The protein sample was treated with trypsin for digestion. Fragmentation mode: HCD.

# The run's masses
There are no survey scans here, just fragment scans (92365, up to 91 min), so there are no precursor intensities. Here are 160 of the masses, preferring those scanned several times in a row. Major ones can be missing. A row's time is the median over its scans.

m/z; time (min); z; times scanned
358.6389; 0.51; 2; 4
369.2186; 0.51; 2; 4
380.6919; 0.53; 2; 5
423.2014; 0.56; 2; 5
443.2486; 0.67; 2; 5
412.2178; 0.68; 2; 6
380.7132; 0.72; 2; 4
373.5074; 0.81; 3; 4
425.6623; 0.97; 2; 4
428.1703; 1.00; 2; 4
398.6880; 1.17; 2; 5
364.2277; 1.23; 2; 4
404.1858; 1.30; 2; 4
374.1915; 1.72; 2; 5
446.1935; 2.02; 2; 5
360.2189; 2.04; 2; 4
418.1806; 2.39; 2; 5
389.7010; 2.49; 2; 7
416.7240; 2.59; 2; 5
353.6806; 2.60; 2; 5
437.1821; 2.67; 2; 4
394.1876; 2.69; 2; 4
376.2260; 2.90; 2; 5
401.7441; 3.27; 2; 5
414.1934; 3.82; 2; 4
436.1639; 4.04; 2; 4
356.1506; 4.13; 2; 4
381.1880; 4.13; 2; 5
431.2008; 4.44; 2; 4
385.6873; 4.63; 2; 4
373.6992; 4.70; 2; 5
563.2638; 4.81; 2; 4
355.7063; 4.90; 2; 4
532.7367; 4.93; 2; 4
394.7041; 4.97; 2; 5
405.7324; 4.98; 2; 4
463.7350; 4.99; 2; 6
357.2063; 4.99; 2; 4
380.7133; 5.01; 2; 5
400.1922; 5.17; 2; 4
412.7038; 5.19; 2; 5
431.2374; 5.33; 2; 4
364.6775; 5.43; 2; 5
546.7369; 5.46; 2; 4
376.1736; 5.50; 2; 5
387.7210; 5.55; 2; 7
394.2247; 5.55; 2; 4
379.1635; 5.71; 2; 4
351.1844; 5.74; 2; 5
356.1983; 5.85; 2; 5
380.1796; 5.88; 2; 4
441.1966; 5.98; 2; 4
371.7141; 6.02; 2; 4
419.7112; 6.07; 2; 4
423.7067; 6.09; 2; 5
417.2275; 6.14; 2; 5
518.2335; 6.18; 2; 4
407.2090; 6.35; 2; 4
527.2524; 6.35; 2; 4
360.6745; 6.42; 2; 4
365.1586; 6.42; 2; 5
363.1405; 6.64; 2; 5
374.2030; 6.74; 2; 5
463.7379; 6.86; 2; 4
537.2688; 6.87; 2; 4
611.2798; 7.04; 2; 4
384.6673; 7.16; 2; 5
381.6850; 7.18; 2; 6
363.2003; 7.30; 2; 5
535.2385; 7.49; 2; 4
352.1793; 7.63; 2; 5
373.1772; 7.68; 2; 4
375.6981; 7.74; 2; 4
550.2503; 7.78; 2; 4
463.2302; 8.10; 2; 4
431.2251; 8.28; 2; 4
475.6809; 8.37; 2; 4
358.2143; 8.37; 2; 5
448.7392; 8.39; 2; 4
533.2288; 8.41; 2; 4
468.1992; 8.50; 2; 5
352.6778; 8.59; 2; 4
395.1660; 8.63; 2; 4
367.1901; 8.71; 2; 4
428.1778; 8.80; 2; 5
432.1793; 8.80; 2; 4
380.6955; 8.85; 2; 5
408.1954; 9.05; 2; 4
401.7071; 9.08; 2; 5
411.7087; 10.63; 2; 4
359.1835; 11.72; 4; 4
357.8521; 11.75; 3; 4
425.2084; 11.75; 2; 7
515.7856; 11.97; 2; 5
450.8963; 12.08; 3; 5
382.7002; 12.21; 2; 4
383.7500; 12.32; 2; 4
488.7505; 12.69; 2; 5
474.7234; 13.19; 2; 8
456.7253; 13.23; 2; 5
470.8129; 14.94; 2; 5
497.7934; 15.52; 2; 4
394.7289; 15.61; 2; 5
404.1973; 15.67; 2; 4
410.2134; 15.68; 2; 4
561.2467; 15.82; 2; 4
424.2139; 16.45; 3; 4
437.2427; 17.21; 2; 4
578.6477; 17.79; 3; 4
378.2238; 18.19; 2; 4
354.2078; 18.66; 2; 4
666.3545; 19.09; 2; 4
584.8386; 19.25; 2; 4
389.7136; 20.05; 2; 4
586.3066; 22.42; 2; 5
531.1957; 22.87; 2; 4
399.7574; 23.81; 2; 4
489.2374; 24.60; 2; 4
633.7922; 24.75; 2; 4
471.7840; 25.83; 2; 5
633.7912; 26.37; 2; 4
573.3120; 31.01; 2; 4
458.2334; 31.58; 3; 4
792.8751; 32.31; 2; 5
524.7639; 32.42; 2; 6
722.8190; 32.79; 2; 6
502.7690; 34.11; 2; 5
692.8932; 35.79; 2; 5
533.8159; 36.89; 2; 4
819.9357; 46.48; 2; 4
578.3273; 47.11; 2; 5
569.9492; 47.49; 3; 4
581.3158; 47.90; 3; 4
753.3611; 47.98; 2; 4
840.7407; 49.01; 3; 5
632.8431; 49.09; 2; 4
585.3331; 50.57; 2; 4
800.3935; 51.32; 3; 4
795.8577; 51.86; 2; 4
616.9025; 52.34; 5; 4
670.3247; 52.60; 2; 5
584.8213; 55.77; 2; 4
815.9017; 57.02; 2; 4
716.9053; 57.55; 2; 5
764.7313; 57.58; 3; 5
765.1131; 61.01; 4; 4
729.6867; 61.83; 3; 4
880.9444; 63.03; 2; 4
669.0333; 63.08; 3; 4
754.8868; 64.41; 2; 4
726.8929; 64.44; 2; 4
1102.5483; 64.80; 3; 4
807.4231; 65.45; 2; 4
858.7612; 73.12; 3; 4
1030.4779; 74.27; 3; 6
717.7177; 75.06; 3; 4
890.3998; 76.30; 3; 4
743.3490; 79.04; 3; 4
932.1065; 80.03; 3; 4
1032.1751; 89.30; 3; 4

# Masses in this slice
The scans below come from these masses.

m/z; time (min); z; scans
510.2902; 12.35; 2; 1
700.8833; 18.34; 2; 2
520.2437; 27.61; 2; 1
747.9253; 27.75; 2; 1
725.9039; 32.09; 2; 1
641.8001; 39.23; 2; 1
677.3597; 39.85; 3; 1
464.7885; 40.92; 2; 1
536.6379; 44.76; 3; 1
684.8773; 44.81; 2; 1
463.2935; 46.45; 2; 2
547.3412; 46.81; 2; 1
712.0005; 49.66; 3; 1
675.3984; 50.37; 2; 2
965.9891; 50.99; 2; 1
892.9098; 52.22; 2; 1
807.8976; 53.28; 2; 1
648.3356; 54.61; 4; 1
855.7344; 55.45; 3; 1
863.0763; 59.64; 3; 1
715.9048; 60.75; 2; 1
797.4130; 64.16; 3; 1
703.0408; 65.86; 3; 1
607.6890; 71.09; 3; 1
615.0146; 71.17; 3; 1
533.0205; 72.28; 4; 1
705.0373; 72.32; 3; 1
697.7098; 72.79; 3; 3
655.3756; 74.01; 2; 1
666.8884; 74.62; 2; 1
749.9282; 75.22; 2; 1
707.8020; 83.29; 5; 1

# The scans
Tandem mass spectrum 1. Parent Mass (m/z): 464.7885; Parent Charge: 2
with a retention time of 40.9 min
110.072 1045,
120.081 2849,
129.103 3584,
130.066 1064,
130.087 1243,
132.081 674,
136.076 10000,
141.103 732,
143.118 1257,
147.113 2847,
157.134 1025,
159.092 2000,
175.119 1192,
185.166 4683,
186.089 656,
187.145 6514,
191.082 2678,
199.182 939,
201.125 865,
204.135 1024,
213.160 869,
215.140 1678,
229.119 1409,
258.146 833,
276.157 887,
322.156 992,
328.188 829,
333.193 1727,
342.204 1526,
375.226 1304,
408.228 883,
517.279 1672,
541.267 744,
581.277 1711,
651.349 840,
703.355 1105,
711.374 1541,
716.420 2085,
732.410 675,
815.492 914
Marked peaks: 129.103 (y1-H2O) | 130.087 (y1-NH3) | 147.113 (y1) | 185.166 (a2) | 213.160 (b2) | 258.146 (y2-H2O) | 276.157 (y2) | 328.188 (b3) | 716.420 (y6) | 815.492 (y7)
ID: LVDVLLEK (fairly high)

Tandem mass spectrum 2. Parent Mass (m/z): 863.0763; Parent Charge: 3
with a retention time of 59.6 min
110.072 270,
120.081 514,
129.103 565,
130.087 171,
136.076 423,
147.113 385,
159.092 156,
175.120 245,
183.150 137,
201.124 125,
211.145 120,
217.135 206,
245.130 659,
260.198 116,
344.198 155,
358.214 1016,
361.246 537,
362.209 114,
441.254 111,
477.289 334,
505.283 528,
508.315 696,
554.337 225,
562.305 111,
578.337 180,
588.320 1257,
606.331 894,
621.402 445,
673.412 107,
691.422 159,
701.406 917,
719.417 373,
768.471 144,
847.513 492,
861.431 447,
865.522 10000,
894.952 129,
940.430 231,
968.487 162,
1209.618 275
Marked peaks: 120.081 (imm. F) | 129.103 (y1-H2O) | 130.087 (y1-NH3) | 136.076 (imm. Y) | 147.113 (y1) | 940.430 (y8)
ID: EIRPGEFQTVDLDFPDTTESYK (low)

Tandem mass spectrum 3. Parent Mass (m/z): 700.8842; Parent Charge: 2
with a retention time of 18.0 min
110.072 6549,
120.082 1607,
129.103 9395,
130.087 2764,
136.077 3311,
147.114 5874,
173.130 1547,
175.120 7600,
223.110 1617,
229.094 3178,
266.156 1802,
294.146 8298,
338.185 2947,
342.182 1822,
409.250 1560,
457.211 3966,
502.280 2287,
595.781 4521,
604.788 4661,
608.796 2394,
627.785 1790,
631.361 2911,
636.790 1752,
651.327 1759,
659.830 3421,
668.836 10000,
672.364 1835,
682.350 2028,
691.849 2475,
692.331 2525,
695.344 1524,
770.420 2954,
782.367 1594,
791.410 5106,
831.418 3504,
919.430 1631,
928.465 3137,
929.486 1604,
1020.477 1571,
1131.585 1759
Marked peaks: 175.120 (y1) | 631.361 (y5) | 770.420 (b7) | 929.486 (y8-NH3) | 1131.585 (y10)
ID: LRGQISDQLQSR (fairly high)

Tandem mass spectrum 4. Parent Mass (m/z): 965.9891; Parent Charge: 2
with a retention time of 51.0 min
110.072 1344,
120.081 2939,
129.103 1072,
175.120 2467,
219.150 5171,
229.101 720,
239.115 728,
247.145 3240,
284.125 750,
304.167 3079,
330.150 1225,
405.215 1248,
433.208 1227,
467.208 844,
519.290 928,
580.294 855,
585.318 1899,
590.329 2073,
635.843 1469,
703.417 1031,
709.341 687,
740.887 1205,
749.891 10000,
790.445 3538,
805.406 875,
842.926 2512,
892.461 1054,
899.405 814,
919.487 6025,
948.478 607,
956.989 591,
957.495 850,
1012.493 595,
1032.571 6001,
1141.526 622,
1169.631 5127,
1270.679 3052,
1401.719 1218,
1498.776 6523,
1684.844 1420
Marked peaks: 110.072 (imm. H) | 120.081 (imm. F) | 175.120 (y1) | 219.150 (a2) | 229.101 (internal PM) | 239.115 (internal TH) | 247.145 (b2) | 284.125 (internal GEP) | 304.167 (b3) | 330.150 (internal PMT) | 405.215 (a4) | 433.208 (b4) | 467.208 (internal PMTH) | 519.290 (y5) | 580.294 (internal PMTHL) | 585.318 (y11^2+) | 590.329 (y6) | 635.843 (y12^2+) | 703.417 (y7) | 709.341 (internal PMTHLE) | 740.887 (y14-H2O^2+) | 749.891 (y14^2+) | 790.445 (y8) | 805.406 (y15-H2O^2+) | 842.926 (y16^2+) | 892.461 (y17^2+) | 899.405 (b8) | 919.487 (y9) | 956.989 (prec-H2O^2+) | 957.495 (prec-H2O^2+ iso1) | 1012.493 (b9) | 1032.571 (y10) | 1169.631 (y11) | 1270.679 (y12) | 1401.719 (y13) | 1498.776 (y14) | 1684.844 (y16)
ID: FVGEPMTHLESIASSAVR (high)

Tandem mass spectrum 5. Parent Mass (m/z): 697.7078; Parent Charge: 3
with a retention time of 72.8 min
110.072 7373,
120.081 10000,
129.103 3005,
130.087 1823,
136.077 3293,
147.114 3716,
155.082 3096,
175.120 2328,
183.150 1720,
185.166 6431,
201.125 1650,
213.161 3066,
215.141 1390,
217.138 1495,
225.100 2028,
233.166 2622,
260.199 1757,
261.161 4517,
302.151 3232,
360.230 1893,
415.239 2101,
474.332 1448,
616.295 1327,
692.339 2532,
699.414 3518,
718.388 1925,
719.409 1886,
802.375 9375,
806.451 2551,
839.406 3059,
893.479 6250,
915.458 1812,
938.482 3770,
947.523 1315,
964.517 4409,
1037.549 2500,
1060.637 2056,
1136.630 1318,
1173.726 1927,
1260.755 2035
Marked peaks: 120.081 (imm. F) | 129.103 (y1-H2O) | 130.087 (y1-NH3) | 147.114 (y1) | 185.166 (a2) | 213.161 (b2) | 260.199 (y2) | 302.151 (internal PGF) | 415.239 (internal LPGF) | 474.332 (y4) | 719.409 (y6) | 806.451 (y7) | 893.479 (y8) | 964.517 (y9)
ID: VLPGFLGGSADLASSNMTLLK (fairly high)

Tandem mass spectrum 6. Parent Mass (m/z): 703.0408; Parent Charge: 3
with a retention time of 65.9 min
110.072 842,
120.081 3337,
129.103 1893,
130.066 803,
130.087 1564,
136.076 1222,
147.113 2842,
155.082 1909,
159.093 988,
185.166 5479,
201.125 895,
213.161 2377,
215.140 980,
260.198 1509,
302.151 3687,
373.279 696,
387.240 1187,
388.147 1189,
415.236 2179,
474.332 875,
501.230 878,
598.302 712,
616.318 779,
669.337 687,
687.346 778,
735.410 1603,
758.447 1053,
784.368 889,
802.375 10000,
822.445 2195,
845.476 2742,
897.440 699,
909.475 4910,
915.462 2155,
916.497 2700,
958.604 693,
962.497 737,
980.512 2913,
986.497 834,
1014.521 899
Against scan 5, this peptide measures about 16.00 Da heavier. Shared peaks include scan 5's b2, y1, y2 and y4. Moved by the same mass: scan 5's y6 to 735.410, y7 to 822.445, y8 to 909.475, y9 to 980.512.
Marked peaks: 120.081 (imm. F) | 129.103 (y1-H2O) | 130.087 (y1-NH3) | 147.113 (y1) | 155.082 (internal PG) | 185.166 (a2) | 213.161 (b2) | 215.140 (internal TL) | 260.198 (y2) | 302.151 (internal PGF) | 373.279 (y3) | 415.236 (internal LPGF) | 474.332 (y4) | 735.410 (y6) | 758.447 (y7-CH4SO) | 822.445 (y7) | 845.476 (y8-CH4SO) | 909.475 (y8) | 962.497 (y9-H2O) | 980.512 (y9) | 1014.521 (b11)
ID: VLPGFLGGSADLASSNM(+15.99)TLLK (fairly high)

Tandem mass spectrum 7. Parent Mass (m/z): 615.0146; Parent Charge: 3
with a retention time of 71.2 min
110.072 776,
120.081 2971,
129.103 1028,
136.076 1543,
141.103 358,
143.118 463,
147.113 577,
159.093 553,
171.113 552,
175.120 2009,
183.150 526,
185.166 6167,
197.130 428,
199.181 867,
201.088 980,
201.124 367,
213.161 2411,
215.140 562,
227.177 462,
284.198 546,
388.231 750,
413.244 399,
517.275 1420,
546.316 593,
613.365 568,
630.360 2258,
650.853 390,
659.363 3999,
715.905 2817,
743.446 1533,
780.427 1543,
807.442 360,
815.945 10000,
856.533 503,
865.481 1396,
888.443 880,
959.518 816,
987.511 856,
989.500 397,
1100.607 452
Marked peaks: 143.118 (internal VA-CO) | 171.113 (internal VA) | 175.120 (y1) | 185.166 (a2) | 199.181 (internal LL-CO) | 201.088 (internal AE) | 213.161 (b2) | 227.177 (internal LL) | 284.198 (b3) | 388.231 (y3) | 413.244 (b4) | 517.275 (y4) | 630.360 (y5) | 650.853 (y12-NH3^2+) | 659.363 (y12^2+) | 715.905 (y13^2+) | 743.446 (y6) | 780.427 (y14^2+) | 815.945 (y15^2+) | 856.533 (y7) | 865.481 (y16^2+) | 888.443 (b9) | 959.518 (a10) | 987.511 (b10) | 1100.607 (b11)
ID: LVAEIPEGGVLLLENVR and a sodium ion in place of a proton (+21.982 Da), position not fixed by the fragments (fairly high)

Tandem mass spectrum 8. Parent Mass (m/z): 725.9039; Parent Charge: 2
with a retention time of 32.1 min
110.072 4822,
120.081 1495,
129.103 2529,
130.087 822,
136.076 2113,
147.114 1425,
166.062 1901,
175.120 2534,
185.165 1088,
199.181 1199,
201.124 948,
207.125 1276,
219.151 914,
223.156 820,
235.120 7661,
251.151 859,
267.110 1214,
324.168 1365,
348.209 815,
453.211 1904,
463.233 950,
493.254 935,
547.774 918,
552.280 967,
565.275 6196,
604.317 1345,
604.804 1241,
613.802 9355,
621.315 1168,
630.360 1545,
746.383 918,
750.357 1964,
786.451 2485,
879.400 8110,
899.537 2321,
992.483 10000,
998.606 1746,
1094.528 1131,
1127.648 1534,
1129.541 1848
Marked peaks: 110.072 (imm. H) | 175.120 (y1) | 324.168 (b3) | 453.211 (b4) | 552.280 (b5) | 630.360 (y6) | 786.451 (y8) | 899.537 (y9) | 998.606 (y10) | 1127.648 (y11)
ID: SVHEVLGVPTVSAR (fairly high)

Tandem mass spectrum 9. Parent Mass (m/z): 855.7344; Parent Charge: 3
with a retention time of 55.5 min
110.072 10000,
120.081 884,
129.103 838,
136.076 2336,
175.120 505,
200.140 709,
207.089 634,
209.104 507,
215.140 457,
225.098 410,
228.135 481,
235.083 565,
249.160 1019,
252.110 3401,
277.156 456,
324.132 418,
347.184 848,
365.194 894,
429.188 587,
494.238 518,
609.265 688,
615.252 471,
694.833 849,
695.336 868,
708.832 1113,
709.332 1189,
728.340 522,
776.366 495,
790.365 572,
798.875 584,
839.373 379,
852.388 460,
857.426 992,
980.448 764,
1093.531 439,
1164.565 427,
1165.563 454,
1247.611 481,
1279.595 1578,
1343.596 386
Marked peaks: 120.081 (imm. F) | 136.076 (imm. Y) | 175.120 (y1) | 249.160 (a2) | 277.156 (b2) | 790.365 (y14-NH3^2+) | 798.875 (y14^2+) | 1247.611 (y11)
ID: YLETFSVEDAYAMNDAKEEALR (low)

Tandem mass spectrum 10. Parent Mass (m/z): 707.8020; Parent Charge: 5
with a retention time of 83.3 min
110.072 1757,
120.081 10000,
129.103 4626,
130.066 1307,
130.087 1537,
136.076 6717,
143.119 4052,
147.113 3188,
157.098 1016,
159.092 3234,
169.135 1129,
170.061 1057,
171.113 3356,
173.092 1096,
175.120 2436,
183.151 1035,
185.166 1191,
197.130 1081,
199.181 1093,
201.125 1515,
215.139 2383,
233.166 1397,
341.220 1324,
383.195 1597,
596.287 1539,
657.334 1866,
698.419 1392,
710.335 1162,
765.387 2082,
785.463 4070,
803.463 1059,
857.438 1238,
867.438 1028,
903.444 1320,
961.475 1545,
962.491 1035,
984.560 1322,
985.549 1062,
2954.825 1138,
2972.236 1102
Marked peaks: no ion series assigned
ID: unassigned

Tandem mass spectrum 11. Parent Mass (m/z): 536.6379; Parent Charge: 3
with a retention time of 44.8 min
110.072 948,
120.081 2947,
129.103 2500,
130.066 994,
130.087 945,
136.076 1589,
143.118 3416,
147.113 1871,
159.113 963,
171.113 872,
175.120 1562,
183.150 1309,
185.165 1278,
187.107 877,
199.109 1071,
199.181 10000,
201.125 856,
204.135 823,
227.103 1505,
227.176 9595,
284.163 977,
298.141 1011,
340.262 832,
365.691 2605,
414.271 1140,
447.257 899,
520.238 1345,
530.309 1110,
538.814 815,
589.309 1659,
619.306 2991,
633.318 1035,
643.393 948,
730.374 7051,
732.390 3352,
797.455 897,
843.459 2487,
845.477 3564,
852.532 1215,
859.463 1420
Marked peaks: 110.072 (imm. H) | 129.103 (y1-H2O) | 130.087 (y1-NH3) | 147.113 (y1) | 159.113 (y3^2+) | 201.125 (y2-NH3) | 284.163 (b3-H2O) | 797.455 (y7)
ID: TSIIPEAVTLEHVAK (low)

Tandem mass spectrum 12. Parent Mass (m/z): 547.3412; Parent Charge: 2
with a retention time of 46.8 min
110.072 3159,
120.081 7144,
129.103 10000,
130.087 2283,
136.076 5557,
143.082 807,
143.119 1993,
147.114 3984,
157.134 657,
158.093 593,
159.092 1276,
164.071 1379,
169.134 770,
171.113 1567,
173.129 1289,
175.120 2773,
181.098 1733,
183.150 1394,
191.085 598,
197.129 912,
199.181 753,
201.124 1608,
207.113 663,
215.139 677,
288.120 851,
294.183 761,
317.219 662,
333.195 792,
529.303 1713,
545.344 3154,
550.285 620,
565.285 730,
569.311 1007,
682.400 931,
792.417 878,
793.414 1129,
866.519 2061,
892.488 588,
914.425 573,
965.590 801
Marked peaks: 120.081 (imm. F) | 129.103 (y1-H2O) | 130.087 (y1-NH3) | 147.114 (y1) | 294.183 (y2) | 569.311 (y5) | 682.400 (y6) | 866.519 (y8) | 965.590 (y9)
ID: KVAILGFAFK (high)

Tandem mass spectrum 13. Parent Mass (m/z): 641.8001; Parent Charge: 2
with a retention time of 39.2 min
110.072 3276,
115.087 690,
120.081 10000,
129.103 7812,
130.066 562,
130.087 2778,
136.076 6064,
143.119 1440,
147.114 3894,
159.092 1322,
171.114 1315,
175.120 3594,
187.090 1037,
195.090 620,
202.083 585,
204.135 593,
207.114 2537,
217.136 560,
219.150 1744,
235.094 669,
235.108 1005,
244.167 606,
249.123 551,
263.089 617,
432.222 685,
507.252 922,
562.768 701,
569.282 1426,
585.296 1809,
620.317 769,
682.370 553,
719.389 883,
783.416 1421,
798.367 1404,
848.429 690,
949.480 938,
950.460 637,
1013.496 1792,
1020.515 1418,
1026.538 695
Marked peaks: 159.092 (imm. W) | 175.120 (y1) | 235.094 (a2) | 263.089 (b2) | 620.317 (y5) | 719.389 (y6) | 848.429 (y7) | 949.480 (y8) | 1020.515 (y9)
ID: MMATEVTASWR (high)

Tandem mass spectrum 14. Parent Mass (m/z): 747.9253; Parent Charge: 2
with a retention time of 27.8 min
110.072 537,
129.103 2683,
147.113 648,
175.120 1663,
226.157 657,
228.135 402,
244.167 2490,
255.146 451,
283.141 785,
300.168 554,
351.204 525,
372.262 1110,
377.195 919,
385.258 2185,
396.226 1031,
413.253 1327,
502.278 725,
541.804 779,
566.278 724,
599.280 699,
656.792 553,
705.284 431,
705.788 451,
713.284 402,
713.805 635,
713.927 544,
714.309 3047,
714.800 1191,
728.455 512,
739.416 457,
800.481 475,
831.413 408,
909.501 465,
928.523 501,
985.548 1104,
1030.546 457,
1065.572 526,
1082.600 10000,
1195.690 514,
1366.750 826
Marked peaks: 175.120 (y1) | 228.135 (internal NL) | 283.141 (b3-NH3) | 300.168 (b3) | 385.258 (a4) | 396.226 (b4-NH3) | 413.253 (b4) | 541.804 (y10^2+) | 739.416 (prec-NH3^2+) | 928.523 (y8) | 985.548 (y9) | 1065.572 (y10-NH3) | 1082.600 (y10) | 1195.690 (y11) | 1366.750 (y13)
ID: KGNLPGAENLVVQR (high)

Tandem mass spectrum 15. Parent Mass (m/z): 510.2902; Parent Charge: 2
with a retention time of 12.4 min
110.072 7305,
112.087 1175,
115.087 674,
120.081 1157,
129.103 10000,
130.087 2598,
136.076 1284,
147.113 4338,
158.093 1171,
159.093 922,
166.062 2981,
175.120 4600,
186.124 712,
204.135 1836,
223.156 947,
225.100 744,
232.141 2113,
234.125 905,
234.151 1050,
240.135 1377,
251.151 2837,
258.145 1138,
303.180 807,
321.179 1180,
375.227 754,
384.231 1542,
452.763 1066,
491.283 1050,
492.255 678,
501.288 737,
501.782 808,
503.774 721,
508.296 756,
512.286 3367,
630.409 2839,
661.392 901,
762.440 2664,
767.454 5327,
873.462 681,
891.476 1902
Marked peaks: 129.103 (y1-H2O) | 130.087 (y1-NH3) | 147.113 (y1) | 240.135 (b2-H2O) | 258.145 (b2) | 321.179 (y3) | 491.283 (y5) | 501.288 (prec-H2O^2+) | 501.782 (prec-NH3^2+) | 661.392 (y7) | 762.440 (y8) | 873.462 (b9) | 891.476 (y9)
ID: KETGLGLSSK (high)

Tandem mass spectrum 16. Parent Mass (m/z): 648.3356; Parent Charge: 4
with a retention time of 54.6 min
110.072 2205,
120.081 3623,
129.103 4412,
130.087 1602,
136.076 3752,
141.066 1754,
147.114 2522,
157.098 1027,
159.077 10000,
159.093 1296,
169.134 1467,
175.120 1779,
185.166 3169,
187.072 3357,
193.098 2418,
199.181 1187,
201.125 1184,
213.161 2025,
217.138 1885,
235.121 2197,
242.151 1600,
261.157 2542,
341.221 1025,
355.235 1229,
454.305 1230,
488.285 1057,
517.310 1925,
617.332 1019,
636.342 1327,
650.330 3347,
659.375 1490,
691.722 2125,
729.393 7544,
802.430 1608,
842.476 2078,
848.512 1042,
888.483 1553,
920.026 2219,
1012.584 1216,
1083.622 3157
Marked peaks: 110.072 (imm. H) | 129.103 (y1-H2O) | 130.087 (y1-NH3) | 147.114 (y1) | 159.077 (a2) | 187.072 (b2) | 261.157 (y2) | 488.285 (y4) | 617.332 (y5) | 659.375 (y18^3+) | 691.722 (y19^3+) | 888.483 (y8) | 920.026 (y17^2+)
ID: DADTDPHAATRPVELIGTLENINK (fairly high)
Apparently also in the isolation window: LVAGLIPDAGTIR, 2+, precursor 648.39. Ions: 175.120 (y1) | 213.161 (b2) | 341.221 (b4) | 454.305 (b5) | 517.310 (y5) | 729.393 (y7) | 842.476 (y8) | 1012.584 (y10) | 1083.622 (y11)

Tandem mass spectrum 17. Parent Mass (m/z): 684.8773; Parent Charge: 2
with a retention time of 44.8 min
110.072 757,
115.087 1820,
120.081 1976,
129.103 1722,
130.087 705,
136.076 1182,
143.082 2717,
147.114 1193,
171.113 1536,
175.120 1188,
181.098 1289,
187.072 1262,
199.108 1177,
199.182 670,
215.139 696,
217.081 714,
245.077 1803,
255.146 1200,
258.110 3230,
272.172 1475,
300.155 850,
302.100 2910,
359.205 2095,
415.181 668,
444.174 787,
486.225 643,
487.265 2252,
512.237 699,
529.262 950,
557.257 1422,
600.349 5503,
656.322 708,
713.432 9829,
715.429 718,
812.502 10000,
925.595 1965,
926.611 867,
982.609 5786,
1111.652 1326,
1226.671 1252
Marked peaks: 115.087 (a2) | 143.082 (b2) | 171.113 (internal GL) | 175.120 (y1) | 187.072 (internal AD) | 217.081 (internal DE-CO) | 245.077 (internal DE) | 255.146 (y2-NH3) | 258.110 (b3) | 272.172 (y2) | 300.155 (internal EGL) | 302.100 (internal DEG) | 359.205 (y3) | 415.181 (internal DEGL) | 444.174 (b5) | 487.265 (y4) | 529.262 (a6) | 557.257 (b6) | 600.349 (y5) | 656.322 (b7) | 713.432 (y6) | 812.502 (y7) | 925.595 (y8) | 982.609 (y9) | 1111.652 (y10) | 1226.671 (y11)
ID: AADEGLVIIQSPR (high)

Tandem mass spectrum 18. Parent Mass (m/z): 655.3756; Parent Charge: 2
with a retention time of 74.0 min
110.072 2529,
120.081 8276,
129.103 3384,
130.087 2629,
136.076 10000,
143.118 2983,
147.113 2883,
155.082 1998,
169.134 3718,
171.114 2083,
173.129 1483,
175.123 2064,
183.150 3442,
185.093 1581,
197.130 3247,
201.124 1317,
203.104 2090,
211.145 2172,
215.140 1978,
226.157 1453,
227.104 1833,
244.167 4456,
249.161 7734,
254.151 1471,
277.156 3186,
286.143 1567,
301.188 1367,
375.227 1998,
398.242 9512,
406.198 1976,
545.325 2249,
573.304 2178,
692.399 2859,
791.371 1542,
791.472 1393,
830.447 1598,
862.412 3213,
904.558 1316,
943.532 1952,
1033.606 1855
Marked peaks: 120.081 (imm. F) | 129.103 (y1-H2O) | 130.087 (y1-NH3) | 136.076 (imm. Y) | 143.118 (internal GI-CO) | 147.113 (y1) | 171.114 (internal GI) | 249.161 (a2) | 277.156 (b2) | 375.227 (y3) | 406.198 (b3) | 545.325 (y5) | 692.399 (y6) | 791.472 (y7) | 904.558 (y8) | 1033.606 (y9)
ID: LYEIVFGILDK (high)

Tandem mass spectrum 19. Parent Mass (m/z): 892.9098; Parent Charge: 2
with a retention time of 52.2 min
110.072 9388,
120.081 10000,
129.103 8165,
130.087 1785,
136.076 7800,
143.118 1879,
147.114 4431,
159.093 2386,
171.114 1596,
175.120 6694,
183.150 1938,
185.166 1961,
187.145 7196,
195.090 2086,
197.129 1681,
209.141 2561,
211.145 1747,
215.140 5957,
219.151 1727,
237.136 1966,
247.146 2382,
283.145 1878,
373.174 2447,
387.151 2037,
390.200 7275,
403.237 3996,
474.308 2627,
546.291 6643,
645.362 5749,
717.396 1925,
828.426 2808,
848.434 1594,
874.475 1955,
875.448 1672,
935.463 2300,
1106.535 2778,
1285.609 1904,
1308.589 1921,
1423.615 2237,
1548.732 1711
Marked peaks: 120.081 (imm. F) | 175.120 (y1) | 187.145 (a2) | 197.129 (b2-H2O) | 215.140 (b2) | 474.308 (y4) | 717.396 (y6) | 848.434 (y7) | 935.463 (y8) | 1106.535 (y10) | 1308.589 (y12) | 1423.615 (y13)
ID: TLFDSDGNSMNESVLR (high)

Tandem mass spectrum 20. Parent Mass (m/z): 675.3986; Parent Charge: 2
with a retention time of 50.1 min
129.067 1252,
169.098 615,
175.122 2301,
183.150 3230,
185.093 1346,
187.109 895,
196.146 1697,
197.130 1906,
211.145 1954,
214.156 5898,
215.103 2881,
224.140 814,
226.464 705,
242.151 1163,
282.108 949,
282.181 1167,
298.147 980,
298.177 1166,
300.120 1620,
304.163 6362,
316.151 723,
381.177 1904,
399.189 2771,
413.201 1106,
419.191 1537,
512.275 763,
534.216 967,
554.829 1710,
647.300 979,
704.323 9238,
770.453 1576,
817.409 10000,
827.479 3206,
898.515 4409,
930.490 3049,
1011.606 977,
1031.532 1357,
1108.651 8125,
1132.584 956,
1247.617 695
Marked peaks: 175.122 (y1) | 214.156 (a2) | 224.140 (b2-H2O) | 242.151 (b2) | 282.181 (internal PLA) | 554.829 (y11^2+) | 770.453 (y7) | 827.479 (y8) | 898.515 (y9) | 1011.606 (y10) | 1108.651 (y11)
ID: QIPLAGPQSIIGR (high)
Apparently also in the isolation window: VDTTILGLDDER, 2+, precursor 673.84. Ions: 215.103 (b2) | 304.163 (y2) | 316.151 (b3) | 419.191 (y3) | 534.216 (y4) | 647.300 (y5) | 704.323 (y6) | 817.409 (y7) | 930.490 (y8) | 1132.584 (y10) | 1247.617 (y11)

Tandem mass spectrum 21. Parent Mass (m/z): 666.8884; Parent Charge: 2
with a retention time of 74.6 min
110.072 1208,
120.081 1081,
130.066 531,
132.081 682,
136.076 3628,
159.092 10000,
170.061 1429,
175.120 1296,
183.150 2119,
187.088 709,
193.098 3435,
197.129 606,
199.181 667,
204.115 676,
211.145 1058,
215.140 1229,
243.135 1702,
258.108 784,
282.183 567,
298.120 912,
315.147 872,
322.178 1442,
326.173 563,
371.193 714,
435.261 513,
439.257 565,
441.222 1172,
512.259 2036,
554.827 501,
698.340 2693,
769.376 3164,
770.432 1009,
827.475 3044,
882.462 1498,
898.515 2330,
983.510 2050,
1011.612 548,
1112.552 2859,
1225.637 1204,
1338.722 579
Against scan 20, this peptide measures about 17.02 Da lighter. Shared peaks include that scan's y1, y8, y9, y10 and y11^2+.
Marked peaks: 175.120 (y1) | 197.129 (a2) | 322.178 (b3) | 435.261 (b4) | 554.827 (y11^2+) | 770.432 (b8-H2O) | 827.475 (y8) | 898.515 (y9) | 1011.612 (y10)
ID: (-17.03)-QIPLAGPQSIIGR (fairly high)

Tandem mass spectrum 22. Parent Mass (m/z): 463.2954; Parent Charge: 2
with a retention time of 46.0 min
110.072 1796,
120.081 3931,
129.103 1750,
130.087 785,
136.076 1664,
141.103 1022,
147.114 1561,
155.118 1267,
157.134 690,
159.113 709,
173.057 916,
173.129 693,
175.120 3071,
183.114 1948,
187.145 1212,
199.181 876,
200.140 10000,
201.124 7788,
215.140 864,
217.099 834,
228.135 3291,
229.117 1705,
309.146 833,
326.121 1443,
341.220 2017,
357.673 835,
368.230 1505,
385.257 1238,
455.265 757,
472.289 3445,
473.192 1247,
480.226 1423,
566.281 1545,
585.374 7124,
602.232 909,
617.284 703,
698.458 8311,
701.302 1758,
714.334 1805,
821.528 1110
Marked peaks: 173.129 (internal LS-CO) | 175.120 (y1) | 183.114 (internal LS-H2O) | 200.140 (a2) | 201.124 (internal LS) | 228.135 (b2) | 341.220 (b3) | 368.230 (y3-NH3) | 385.257 (y3) | 455.265 (y4-NH3) | 472.289 (y4) | 585.374 (y5) | 698.458 (y6)
ID: NLLLSPLR (high)

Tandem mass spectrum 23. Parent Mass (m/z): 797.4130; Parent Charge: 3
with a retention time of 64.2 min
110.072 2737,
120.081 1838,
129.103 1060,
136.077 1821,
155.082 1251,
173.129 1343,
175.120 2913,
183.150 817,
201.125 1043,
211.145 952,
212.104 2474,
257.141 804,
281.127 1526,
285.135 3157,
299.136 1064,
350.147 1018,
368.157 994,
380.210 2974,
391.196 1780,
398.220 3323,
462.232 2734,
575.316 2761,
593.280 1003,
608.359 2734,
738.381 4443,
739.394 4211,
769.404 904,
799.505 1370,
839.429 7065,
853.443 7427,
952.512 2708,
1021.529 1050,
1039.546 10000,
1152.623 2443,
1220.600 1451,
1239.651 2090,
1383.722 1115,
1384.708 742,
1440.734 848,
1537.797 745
Marked peaks: 110.072 (imm. H) | 120.081 (imm. F) | 136.077 (imm. Y) | 155.082 (internal PG) | 173.129 (internal SI-CO) | 175.120 (y1) | 183.150 (internal LP-CO) | 201.125 (internal SI) | 211.145 (internal LP) | 212.104 (internal NP) | 257.141 (a2) | 285.135 (b2) | 299.136 (internal PGGS) | 380.210 (b3-H2O) | 391.196 (y3) | 398.220 (b3) | 462.232 (y4) | 575.316 (y5) | 608.359 (b5) | 738.381 (y6) | 739.394 (b6) | 769.404 (y15^2+) | 839.429 (y7) | 853.443 (b7) | 952.512 (y8) | 1021.529 (y9-H2O) | 1039.546 (y9) | 1152.623 (y10) | 1220.600 (b12-H2O) | 1383.722 (y13) | 1440.734 (y14) | 1537.797 (y15)
ID: HFLPIMNPGGSSISLTYIASER (high)

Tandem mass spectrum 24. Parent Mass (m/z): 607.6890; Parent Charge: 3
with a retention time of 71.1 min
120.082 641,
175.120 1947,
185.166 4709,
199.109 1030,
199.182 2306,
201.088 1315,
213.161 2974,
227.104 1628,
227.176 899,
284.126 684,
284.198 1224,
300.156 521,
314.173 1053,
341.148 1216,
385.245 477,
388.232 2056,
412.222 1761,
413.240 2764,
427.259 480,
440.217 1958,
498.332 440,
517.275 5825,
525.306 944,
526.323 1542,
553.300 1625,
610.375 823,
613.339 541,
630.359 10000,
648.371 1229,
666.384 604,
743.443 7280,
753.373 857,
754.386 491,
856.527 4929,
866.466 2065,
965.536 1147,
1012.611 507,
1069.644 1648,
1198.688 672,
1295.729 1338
Compared with scan 7, the neutral mass is about 21.98 Da lighter. Shared peaks include that scan's b3, b4, y1, y3, y4, y5, y6 and y7. Moved by the same mass, divided by the ion's charge: scan 7's b9 to 866.466, b10 to 965.536, y12^2+ to 648.371.
Marked peaks: 175.120 (y1) | 185.166 (a2) | 199.109 (internal PE-CO) | 199.182 (internal LL-CO) | 201.088 (internal AE) | 213.161 (b2) | 227.104 (internal PE) | 227.176 (internal LL) | 284.126 (internal PEG) | 284.198 (b3) | 300.156 (internal VAE) | 314.173 (internal AEI) | 341.148 (internal PEGG) | 385.245 (a4) | 388.232 (y3) | 413.240 (b4) | 440.217 (internal PEGGV) | 498.332 (a5) | 517.275 (y4) | 526.323 (b5) | 553.300 (internal PEGGVL) | 613.339 (y5-NH3) | 630.359 (y5) | 648.371 (y12^2+) | 743.443 (y6) | 856.527 (y7) | 866.466 (b9) | 965.536 (b10) | 1012.611 (y9) | 1069.644 (y10) | 1198.688 (y11) | 1295.729 (y12)
ID: LVAEIPEGGVLLLENVR (high)

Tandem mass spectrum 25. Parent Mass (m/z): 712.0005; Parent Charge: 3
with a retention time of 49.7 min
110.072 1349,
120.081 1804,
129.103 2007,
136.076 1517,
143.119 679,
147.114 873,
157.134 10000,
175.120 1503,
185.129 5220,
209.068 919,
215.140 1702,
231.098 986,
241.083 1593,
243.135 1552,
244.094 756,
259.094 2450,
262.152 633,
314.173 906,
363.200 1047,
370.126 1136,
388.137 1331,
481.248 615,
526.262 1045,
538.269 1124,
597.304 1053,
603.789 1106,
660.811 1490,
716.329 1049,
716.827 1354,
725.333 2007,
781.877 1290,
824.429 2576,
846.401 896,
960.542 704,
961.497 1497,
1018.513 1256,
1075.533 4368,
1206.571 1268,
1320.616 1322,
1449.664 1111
Marked peaks: 110.072 (imm. H) | 136.076 (imm. Y) | 157.134 (a2) | 175.120 (y1) | 185.129 (b2) | 215.140 (internal LE-CO) | 231.098 (internal EE-CO) | 241.083 (internal EE-H2O) | 243.135 (internal LE) | 244.094 (internal EN) | 259.094 (internal EE) | 262.152 (y2) | 314.173 (b3) | 363.200 (y3) | 370.126 (internal EEE-H2O) | 388.137 (internal EEE) | 481.248 (y8^2+) | 526.262 (y4) | 538.269 (y10^2+) | 597.304 (y5) | 603.789 (y11^2+) | 660.811 (y12^2+) | 716.329 (y13-H2O^2+) | 716.827 (y13-NH3^2+) | 725.333 (y13^2+) | 781.877 (y14^2+) | 824.429 (y7) | 846.401 (y15^2+) | 961.497 (y8) | 1018.513 (y9) | 1075.533 (y10) | 1206.571 (y11) | 1320.616 (y12) | 1449.664 (y13)
ID: ALEEEIENMGGHLNAYTSR (high)

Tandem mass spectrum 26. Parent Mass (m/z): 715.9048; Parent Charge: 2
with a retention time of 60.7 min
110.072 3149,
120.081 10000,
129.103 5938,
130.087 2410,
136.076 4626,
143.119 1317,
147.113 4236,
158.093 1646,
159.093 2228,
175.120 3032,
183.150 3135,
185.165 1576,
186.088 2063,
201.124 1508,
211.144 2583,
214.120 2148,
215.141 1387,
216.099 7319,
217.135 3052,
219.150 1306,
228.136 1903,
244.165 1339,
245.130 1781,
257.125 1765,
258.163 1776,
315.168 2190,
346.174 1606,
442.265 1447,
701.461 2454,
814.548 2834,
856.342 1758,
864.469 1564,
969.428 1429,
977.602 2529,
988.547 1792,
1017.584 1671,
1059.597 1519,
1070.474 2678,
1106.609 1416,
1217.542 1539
Marked peaks: no ion series assigned
ID: not identified

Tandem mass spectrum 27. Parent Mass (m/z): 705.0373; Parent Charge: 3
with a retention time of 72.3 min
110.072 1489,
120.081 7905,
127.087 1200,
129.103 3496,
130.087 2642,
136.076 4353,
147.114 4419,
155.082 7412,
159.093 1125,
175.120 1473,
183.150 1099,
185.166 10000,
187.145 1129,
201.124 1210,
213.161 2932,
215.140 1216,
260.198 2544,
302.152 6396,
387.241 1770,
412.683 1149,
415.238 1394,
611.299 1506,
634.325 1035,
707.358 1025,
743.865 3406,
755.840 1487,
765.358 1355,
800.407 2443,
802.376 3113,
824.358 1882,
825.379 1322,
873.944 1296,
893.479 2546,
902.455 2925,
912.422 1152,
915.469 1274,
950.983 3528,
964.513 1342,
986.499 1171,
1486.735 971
Relative to scan 5, the neutral mass is about 21.99 Da heavier. The peaks in common include scan 5's b2, y1, y2, y8 and y9.
Marked peaks: 120.081 (imm. F) | 127.087 (internal PG-CO) | 129.103 (y1-H2O) | 130.087 (y1-NH3) | 147.114 (y1) | 155.082 (internal PG) | 185.166 (a2) | 187.145 (y3^2+) | 213.161 (b2) | 215.140 (internal TL) | 260.198 (y2) | 302.152 (internal PGF) | 415.238 (internal LPGF) | 634.325 (y12-H2O^2+) | 743.865 (y15^2+) | 800.407 (y16^2+) | 873.944 (y17^2+) | 893.479 (y8) | 902.455 (y18^2+) | 950.983 (y19^2+) | 964.513 (y9) | 1486.735 (y15)
ID: VLPGFLGGSADLASSNMTLLK + a sodium ion in place of a proton (+21.982 Da) (site open) (medium); VIPGFLGGSADLASSNMTLLK, carrying a sodium ion in place of a proton (+21.982 Da) at an undetermined site (very low)

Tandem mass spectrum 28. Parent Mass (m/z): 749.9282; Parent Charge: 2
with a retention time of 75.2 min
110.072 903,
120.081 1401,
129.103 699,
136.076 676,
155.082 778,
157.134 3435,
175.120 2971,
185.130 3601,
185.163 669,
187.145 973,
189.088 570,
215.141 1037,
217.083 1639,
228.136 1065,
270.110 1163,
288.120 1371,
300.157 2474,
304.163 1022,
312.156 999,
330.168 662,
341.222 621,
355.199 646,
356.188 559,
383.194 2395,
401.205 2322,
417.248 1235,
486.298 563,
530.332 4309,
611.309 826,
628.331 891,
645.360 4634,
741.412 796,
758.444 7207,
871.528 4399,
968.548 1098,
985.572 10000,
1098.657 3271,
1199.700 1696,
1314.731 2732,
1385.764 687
Marked peaks: 157.134 (a2) | 175.120 (y1) | 185.130 (b2) | 187.145 (internal TL-CO) | 189.088 (internal DT-CO) | 215.141 (internal TL) | 217.083 (internal DT) | 228.136 (internal LN) | 270.110 (internal ADT-H2O) | 288.120 (internal ADT) | 300.157 (b3) | 304.163 (y2) | 312.156 (internal DTL-H2O) | 330.168 (internal DTL) | 341.222 (internal LNL) | 383.194 (b4-H2O) | 401.205 (b4) | 417.248 (y3) | 530.332 (y4) | 611.309 (b6-NH3) | 628.331 (b6) | 645.360 (y5) | 741.412 (b7) | 758.444 (y6) | 871.528 (y7) | 968.548 (y8-NH3) | 985.572 (y8) | 1098.657 (y9) | 1199.700 (y10) | 1314.731 (y11) | 1385.764 (y12)
ID: LADTLNLIDIIER (high)

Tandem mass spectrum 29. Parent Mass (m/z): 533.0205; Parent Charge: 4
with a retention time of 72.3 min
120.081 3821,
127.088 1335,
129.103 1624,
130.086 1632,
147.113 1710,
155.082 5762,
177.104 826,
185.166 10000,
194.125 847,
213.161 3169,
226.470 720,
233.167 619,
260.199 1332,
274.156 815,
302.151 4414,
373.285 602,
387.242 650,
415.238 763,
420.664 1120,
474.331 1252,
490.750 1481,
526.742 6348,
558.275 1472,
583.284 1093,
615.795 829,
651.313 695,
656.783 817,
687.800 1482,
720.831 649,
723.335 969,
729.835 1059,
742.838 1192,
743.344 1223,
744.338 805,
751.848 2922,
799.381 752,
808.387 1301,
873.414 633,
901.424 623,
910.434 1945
Against scan 5, the neutral mass is about 37.95 Da heavier. Recurring here: scan 5's b2, y1, y2 and y4.
Marked peaks: 120.081 (imm. F) | 127.088 (internal PG-CO) | 129.103 (y1-H2O) | 130.086 (y1-NH3) | 147.113 (y1) | 155.082 (internal PG) | 185.166 (a2) | 213.161 (b2) | 260.199 (y2) | 302.151 (internal PGF) | 373.285 (y3) | 415.238 (internal LPGF) | 474.331 (y4) | 615.795 (y11^2+) | 651.313 (y12^2+) | 723.335 (y14^2+) | 742.838 (y15-H2O^2+) | 743.344 (y15-NH3^2+) | 751.848 (y15^2+) | 799.381 (y16-H2O^2+) | 808.387 (y16^2+) | 873.414 (y17-NH3^2+) | 901.424 (y18-H2O^2+) | 910.434 (y18^2+)
ID: VLPGFLGGSADLASSNMTLLK with a calcium ion in place of two protons (+37.947 Da); the site is not settled (medium); VIPGFLGGSADLASSNMTLLK plus a calcium ion in place of two protons (+37.947 Da), site not determined (very low)

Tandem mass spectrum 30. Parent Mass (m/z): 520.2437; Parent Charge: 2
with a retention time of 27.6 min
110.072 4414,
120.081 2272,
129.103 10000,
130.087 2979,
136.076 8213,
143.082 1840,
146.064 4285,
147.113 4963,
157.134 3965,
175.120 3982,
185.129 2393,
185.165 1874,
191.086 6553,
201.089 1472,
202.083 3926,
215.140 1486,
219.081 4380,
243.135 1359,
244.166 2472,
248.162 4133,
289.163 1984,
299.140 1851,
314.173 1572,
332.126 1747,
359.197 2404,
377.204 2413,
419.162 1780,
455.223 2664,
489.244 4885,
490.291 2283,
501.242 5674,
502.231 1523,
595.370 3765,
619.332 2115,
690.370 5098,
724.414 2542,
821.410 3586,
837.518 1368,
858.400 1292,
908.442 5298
Marked peaks: 129.103 (y1-H2O) | 130.087 (y1-NH3) | 147.113 (y1) | 191.086 (a2) | 219.081 (b2) | 248.162 (y2) | 314.173 (internal AEI) | 332.126 (internal MAE) | 359.197 (y3-H2O) | 377.204 (y3) | 419.162 (internal SMAE) | 490.291 (y4) | 619.332 (y5) | 690.370 (y6) | 821.410 (y7) | 908.442 (y8)
ID: MSMAEIETK (high)

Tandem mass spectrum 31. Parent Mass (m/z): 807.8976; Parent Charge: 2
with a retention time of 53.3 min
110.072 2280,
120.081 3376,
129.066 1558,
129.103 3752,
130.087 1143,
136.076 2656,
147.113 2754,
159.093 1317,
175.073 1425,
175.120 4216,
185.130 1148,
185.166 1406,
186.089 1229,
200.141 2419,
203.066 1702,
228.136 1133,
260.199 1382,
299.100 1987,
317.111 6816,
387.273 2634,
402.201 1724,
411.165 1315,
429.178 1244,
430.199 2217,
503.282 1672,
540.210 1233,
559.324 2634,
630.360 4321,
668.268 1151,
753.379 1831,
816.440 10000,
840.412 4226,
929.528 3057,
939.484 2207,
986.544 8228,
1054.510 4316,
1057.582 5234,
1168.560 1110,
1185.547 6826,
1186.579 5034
Marked peaks: 129.066 (b2) | 159.093 (imm. W) | 175.120 (y1) | 186.089 (internal GAG) | 387.273 (y3) | 411.165 (b6-H2O) | 429.178 (b6) | 540.210 (b7-H2O) | 559.324 (y5) | 630.360 (y6) | 668.268 (b9-H2O) | 816.440 (y7) | 929.528 (y8) | 986.544 (y9) | 1057.582 (y10)
ID: AGAGGDEAGIWAGDLVR (high)

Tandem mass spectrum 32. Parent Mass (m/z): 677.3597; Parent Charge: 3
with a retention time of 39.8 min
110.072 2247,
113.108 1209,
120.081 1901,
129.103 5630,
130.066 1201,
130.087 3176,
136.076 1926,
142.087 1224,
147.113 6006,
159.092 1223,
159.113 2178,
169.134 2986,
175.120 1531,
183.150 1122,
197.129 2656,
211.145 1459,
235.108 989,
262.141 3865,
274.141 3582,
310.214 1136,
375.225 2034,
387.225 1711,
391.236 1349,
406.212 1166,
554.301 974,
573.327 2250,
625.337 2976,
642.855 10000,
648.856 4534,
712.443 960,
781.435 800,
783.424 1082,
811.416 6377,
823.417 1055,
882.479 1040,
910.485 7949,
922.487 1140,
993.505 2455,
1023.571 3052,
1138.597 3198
Marked peaks: 110.072 (imm. H) | 129.103 (y1-H2O) | 130.087 (y1-NH3) | 147.113 (y1) | 183.150 (a2) | 211.145 (b2) | 310.214 (b3) | 573.327 (y5) | 993.505 (y9)
ID: IPVISNVDAQPHADPDTIK (fairly high)

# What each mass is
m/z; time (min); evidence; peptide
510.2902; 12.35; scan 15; KETGLGLSSK
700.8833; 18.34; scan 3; LRGQISDQLQSR
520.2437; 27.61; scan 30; MSMAEIETK
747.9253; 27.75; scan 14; KGNLPGAENLVVQR
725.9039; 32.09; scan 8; SVHEVLGVPTVSAR
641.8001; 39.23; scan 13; MMATEVTASWR
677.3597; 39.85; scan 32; IPVISNVDAQPHADPDTIK
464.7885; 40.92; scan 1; LVDVLLEK
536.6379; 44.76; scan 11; TSIIPEAVTLEHVAK (uncertain)
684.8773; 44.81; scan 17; AADEGLVIIQSPR
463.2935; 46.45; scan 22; NLLLSPLR
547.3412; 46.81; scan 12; KVAILGFAFK
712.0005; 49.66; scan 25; ALEEEIENMGGHLNAYTSR
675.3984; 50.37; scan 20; QIPLAGPQSIIGR
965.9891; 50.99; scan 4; FVGEPMTHLESIASSAVR
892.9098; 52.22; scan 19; TLFDSDGNSMNESVLR
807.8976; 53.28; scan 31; AGAGGDEAGIWAGDLVR
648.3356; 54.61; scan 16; DADTDPHAATRPVELIGTLENINK
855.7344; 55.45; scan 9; YLETFSVEDAYAMNDAKEEALR (uncertain)
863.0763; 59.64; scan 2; EIRPGEFQTVDLDFPDTTESYK (uncertain)
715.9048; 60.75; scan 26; not assigned
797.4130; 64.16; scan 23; HFLPIMNPGGSSISLTYIASER
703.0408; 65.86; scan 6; VLPGFLGGSADLASSNM(+15.99)TLLK
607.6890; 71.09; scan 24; LVAEIPEGGVLLLENVR
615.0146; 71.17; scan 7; LVAEIPEGGVLLLENVR + a sodium ion in place of a proton (+21.982 Da) (site open)
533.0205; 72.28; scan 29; VLPGFLGGSADLASSNMTLLK + a calcium ion in place of two protons (+37.947 Da) (site open) (I or L uncertain)
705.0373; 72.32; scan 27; VLPGFLGGSADLASSNMTLLK with a sodium ion in place of a proton (+21.982 Da); the site is not settled (I or L uncertain)
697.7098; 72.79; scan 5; VLPGFLGGSADLASSNMTLLK
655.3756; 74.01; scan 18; LYEIVFGILDK
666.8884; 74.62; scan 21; (-17.03)-QIPLAGPQSIIGR
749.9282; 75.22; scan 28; LADTLNLIDIIER
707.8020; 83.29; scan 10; not assigned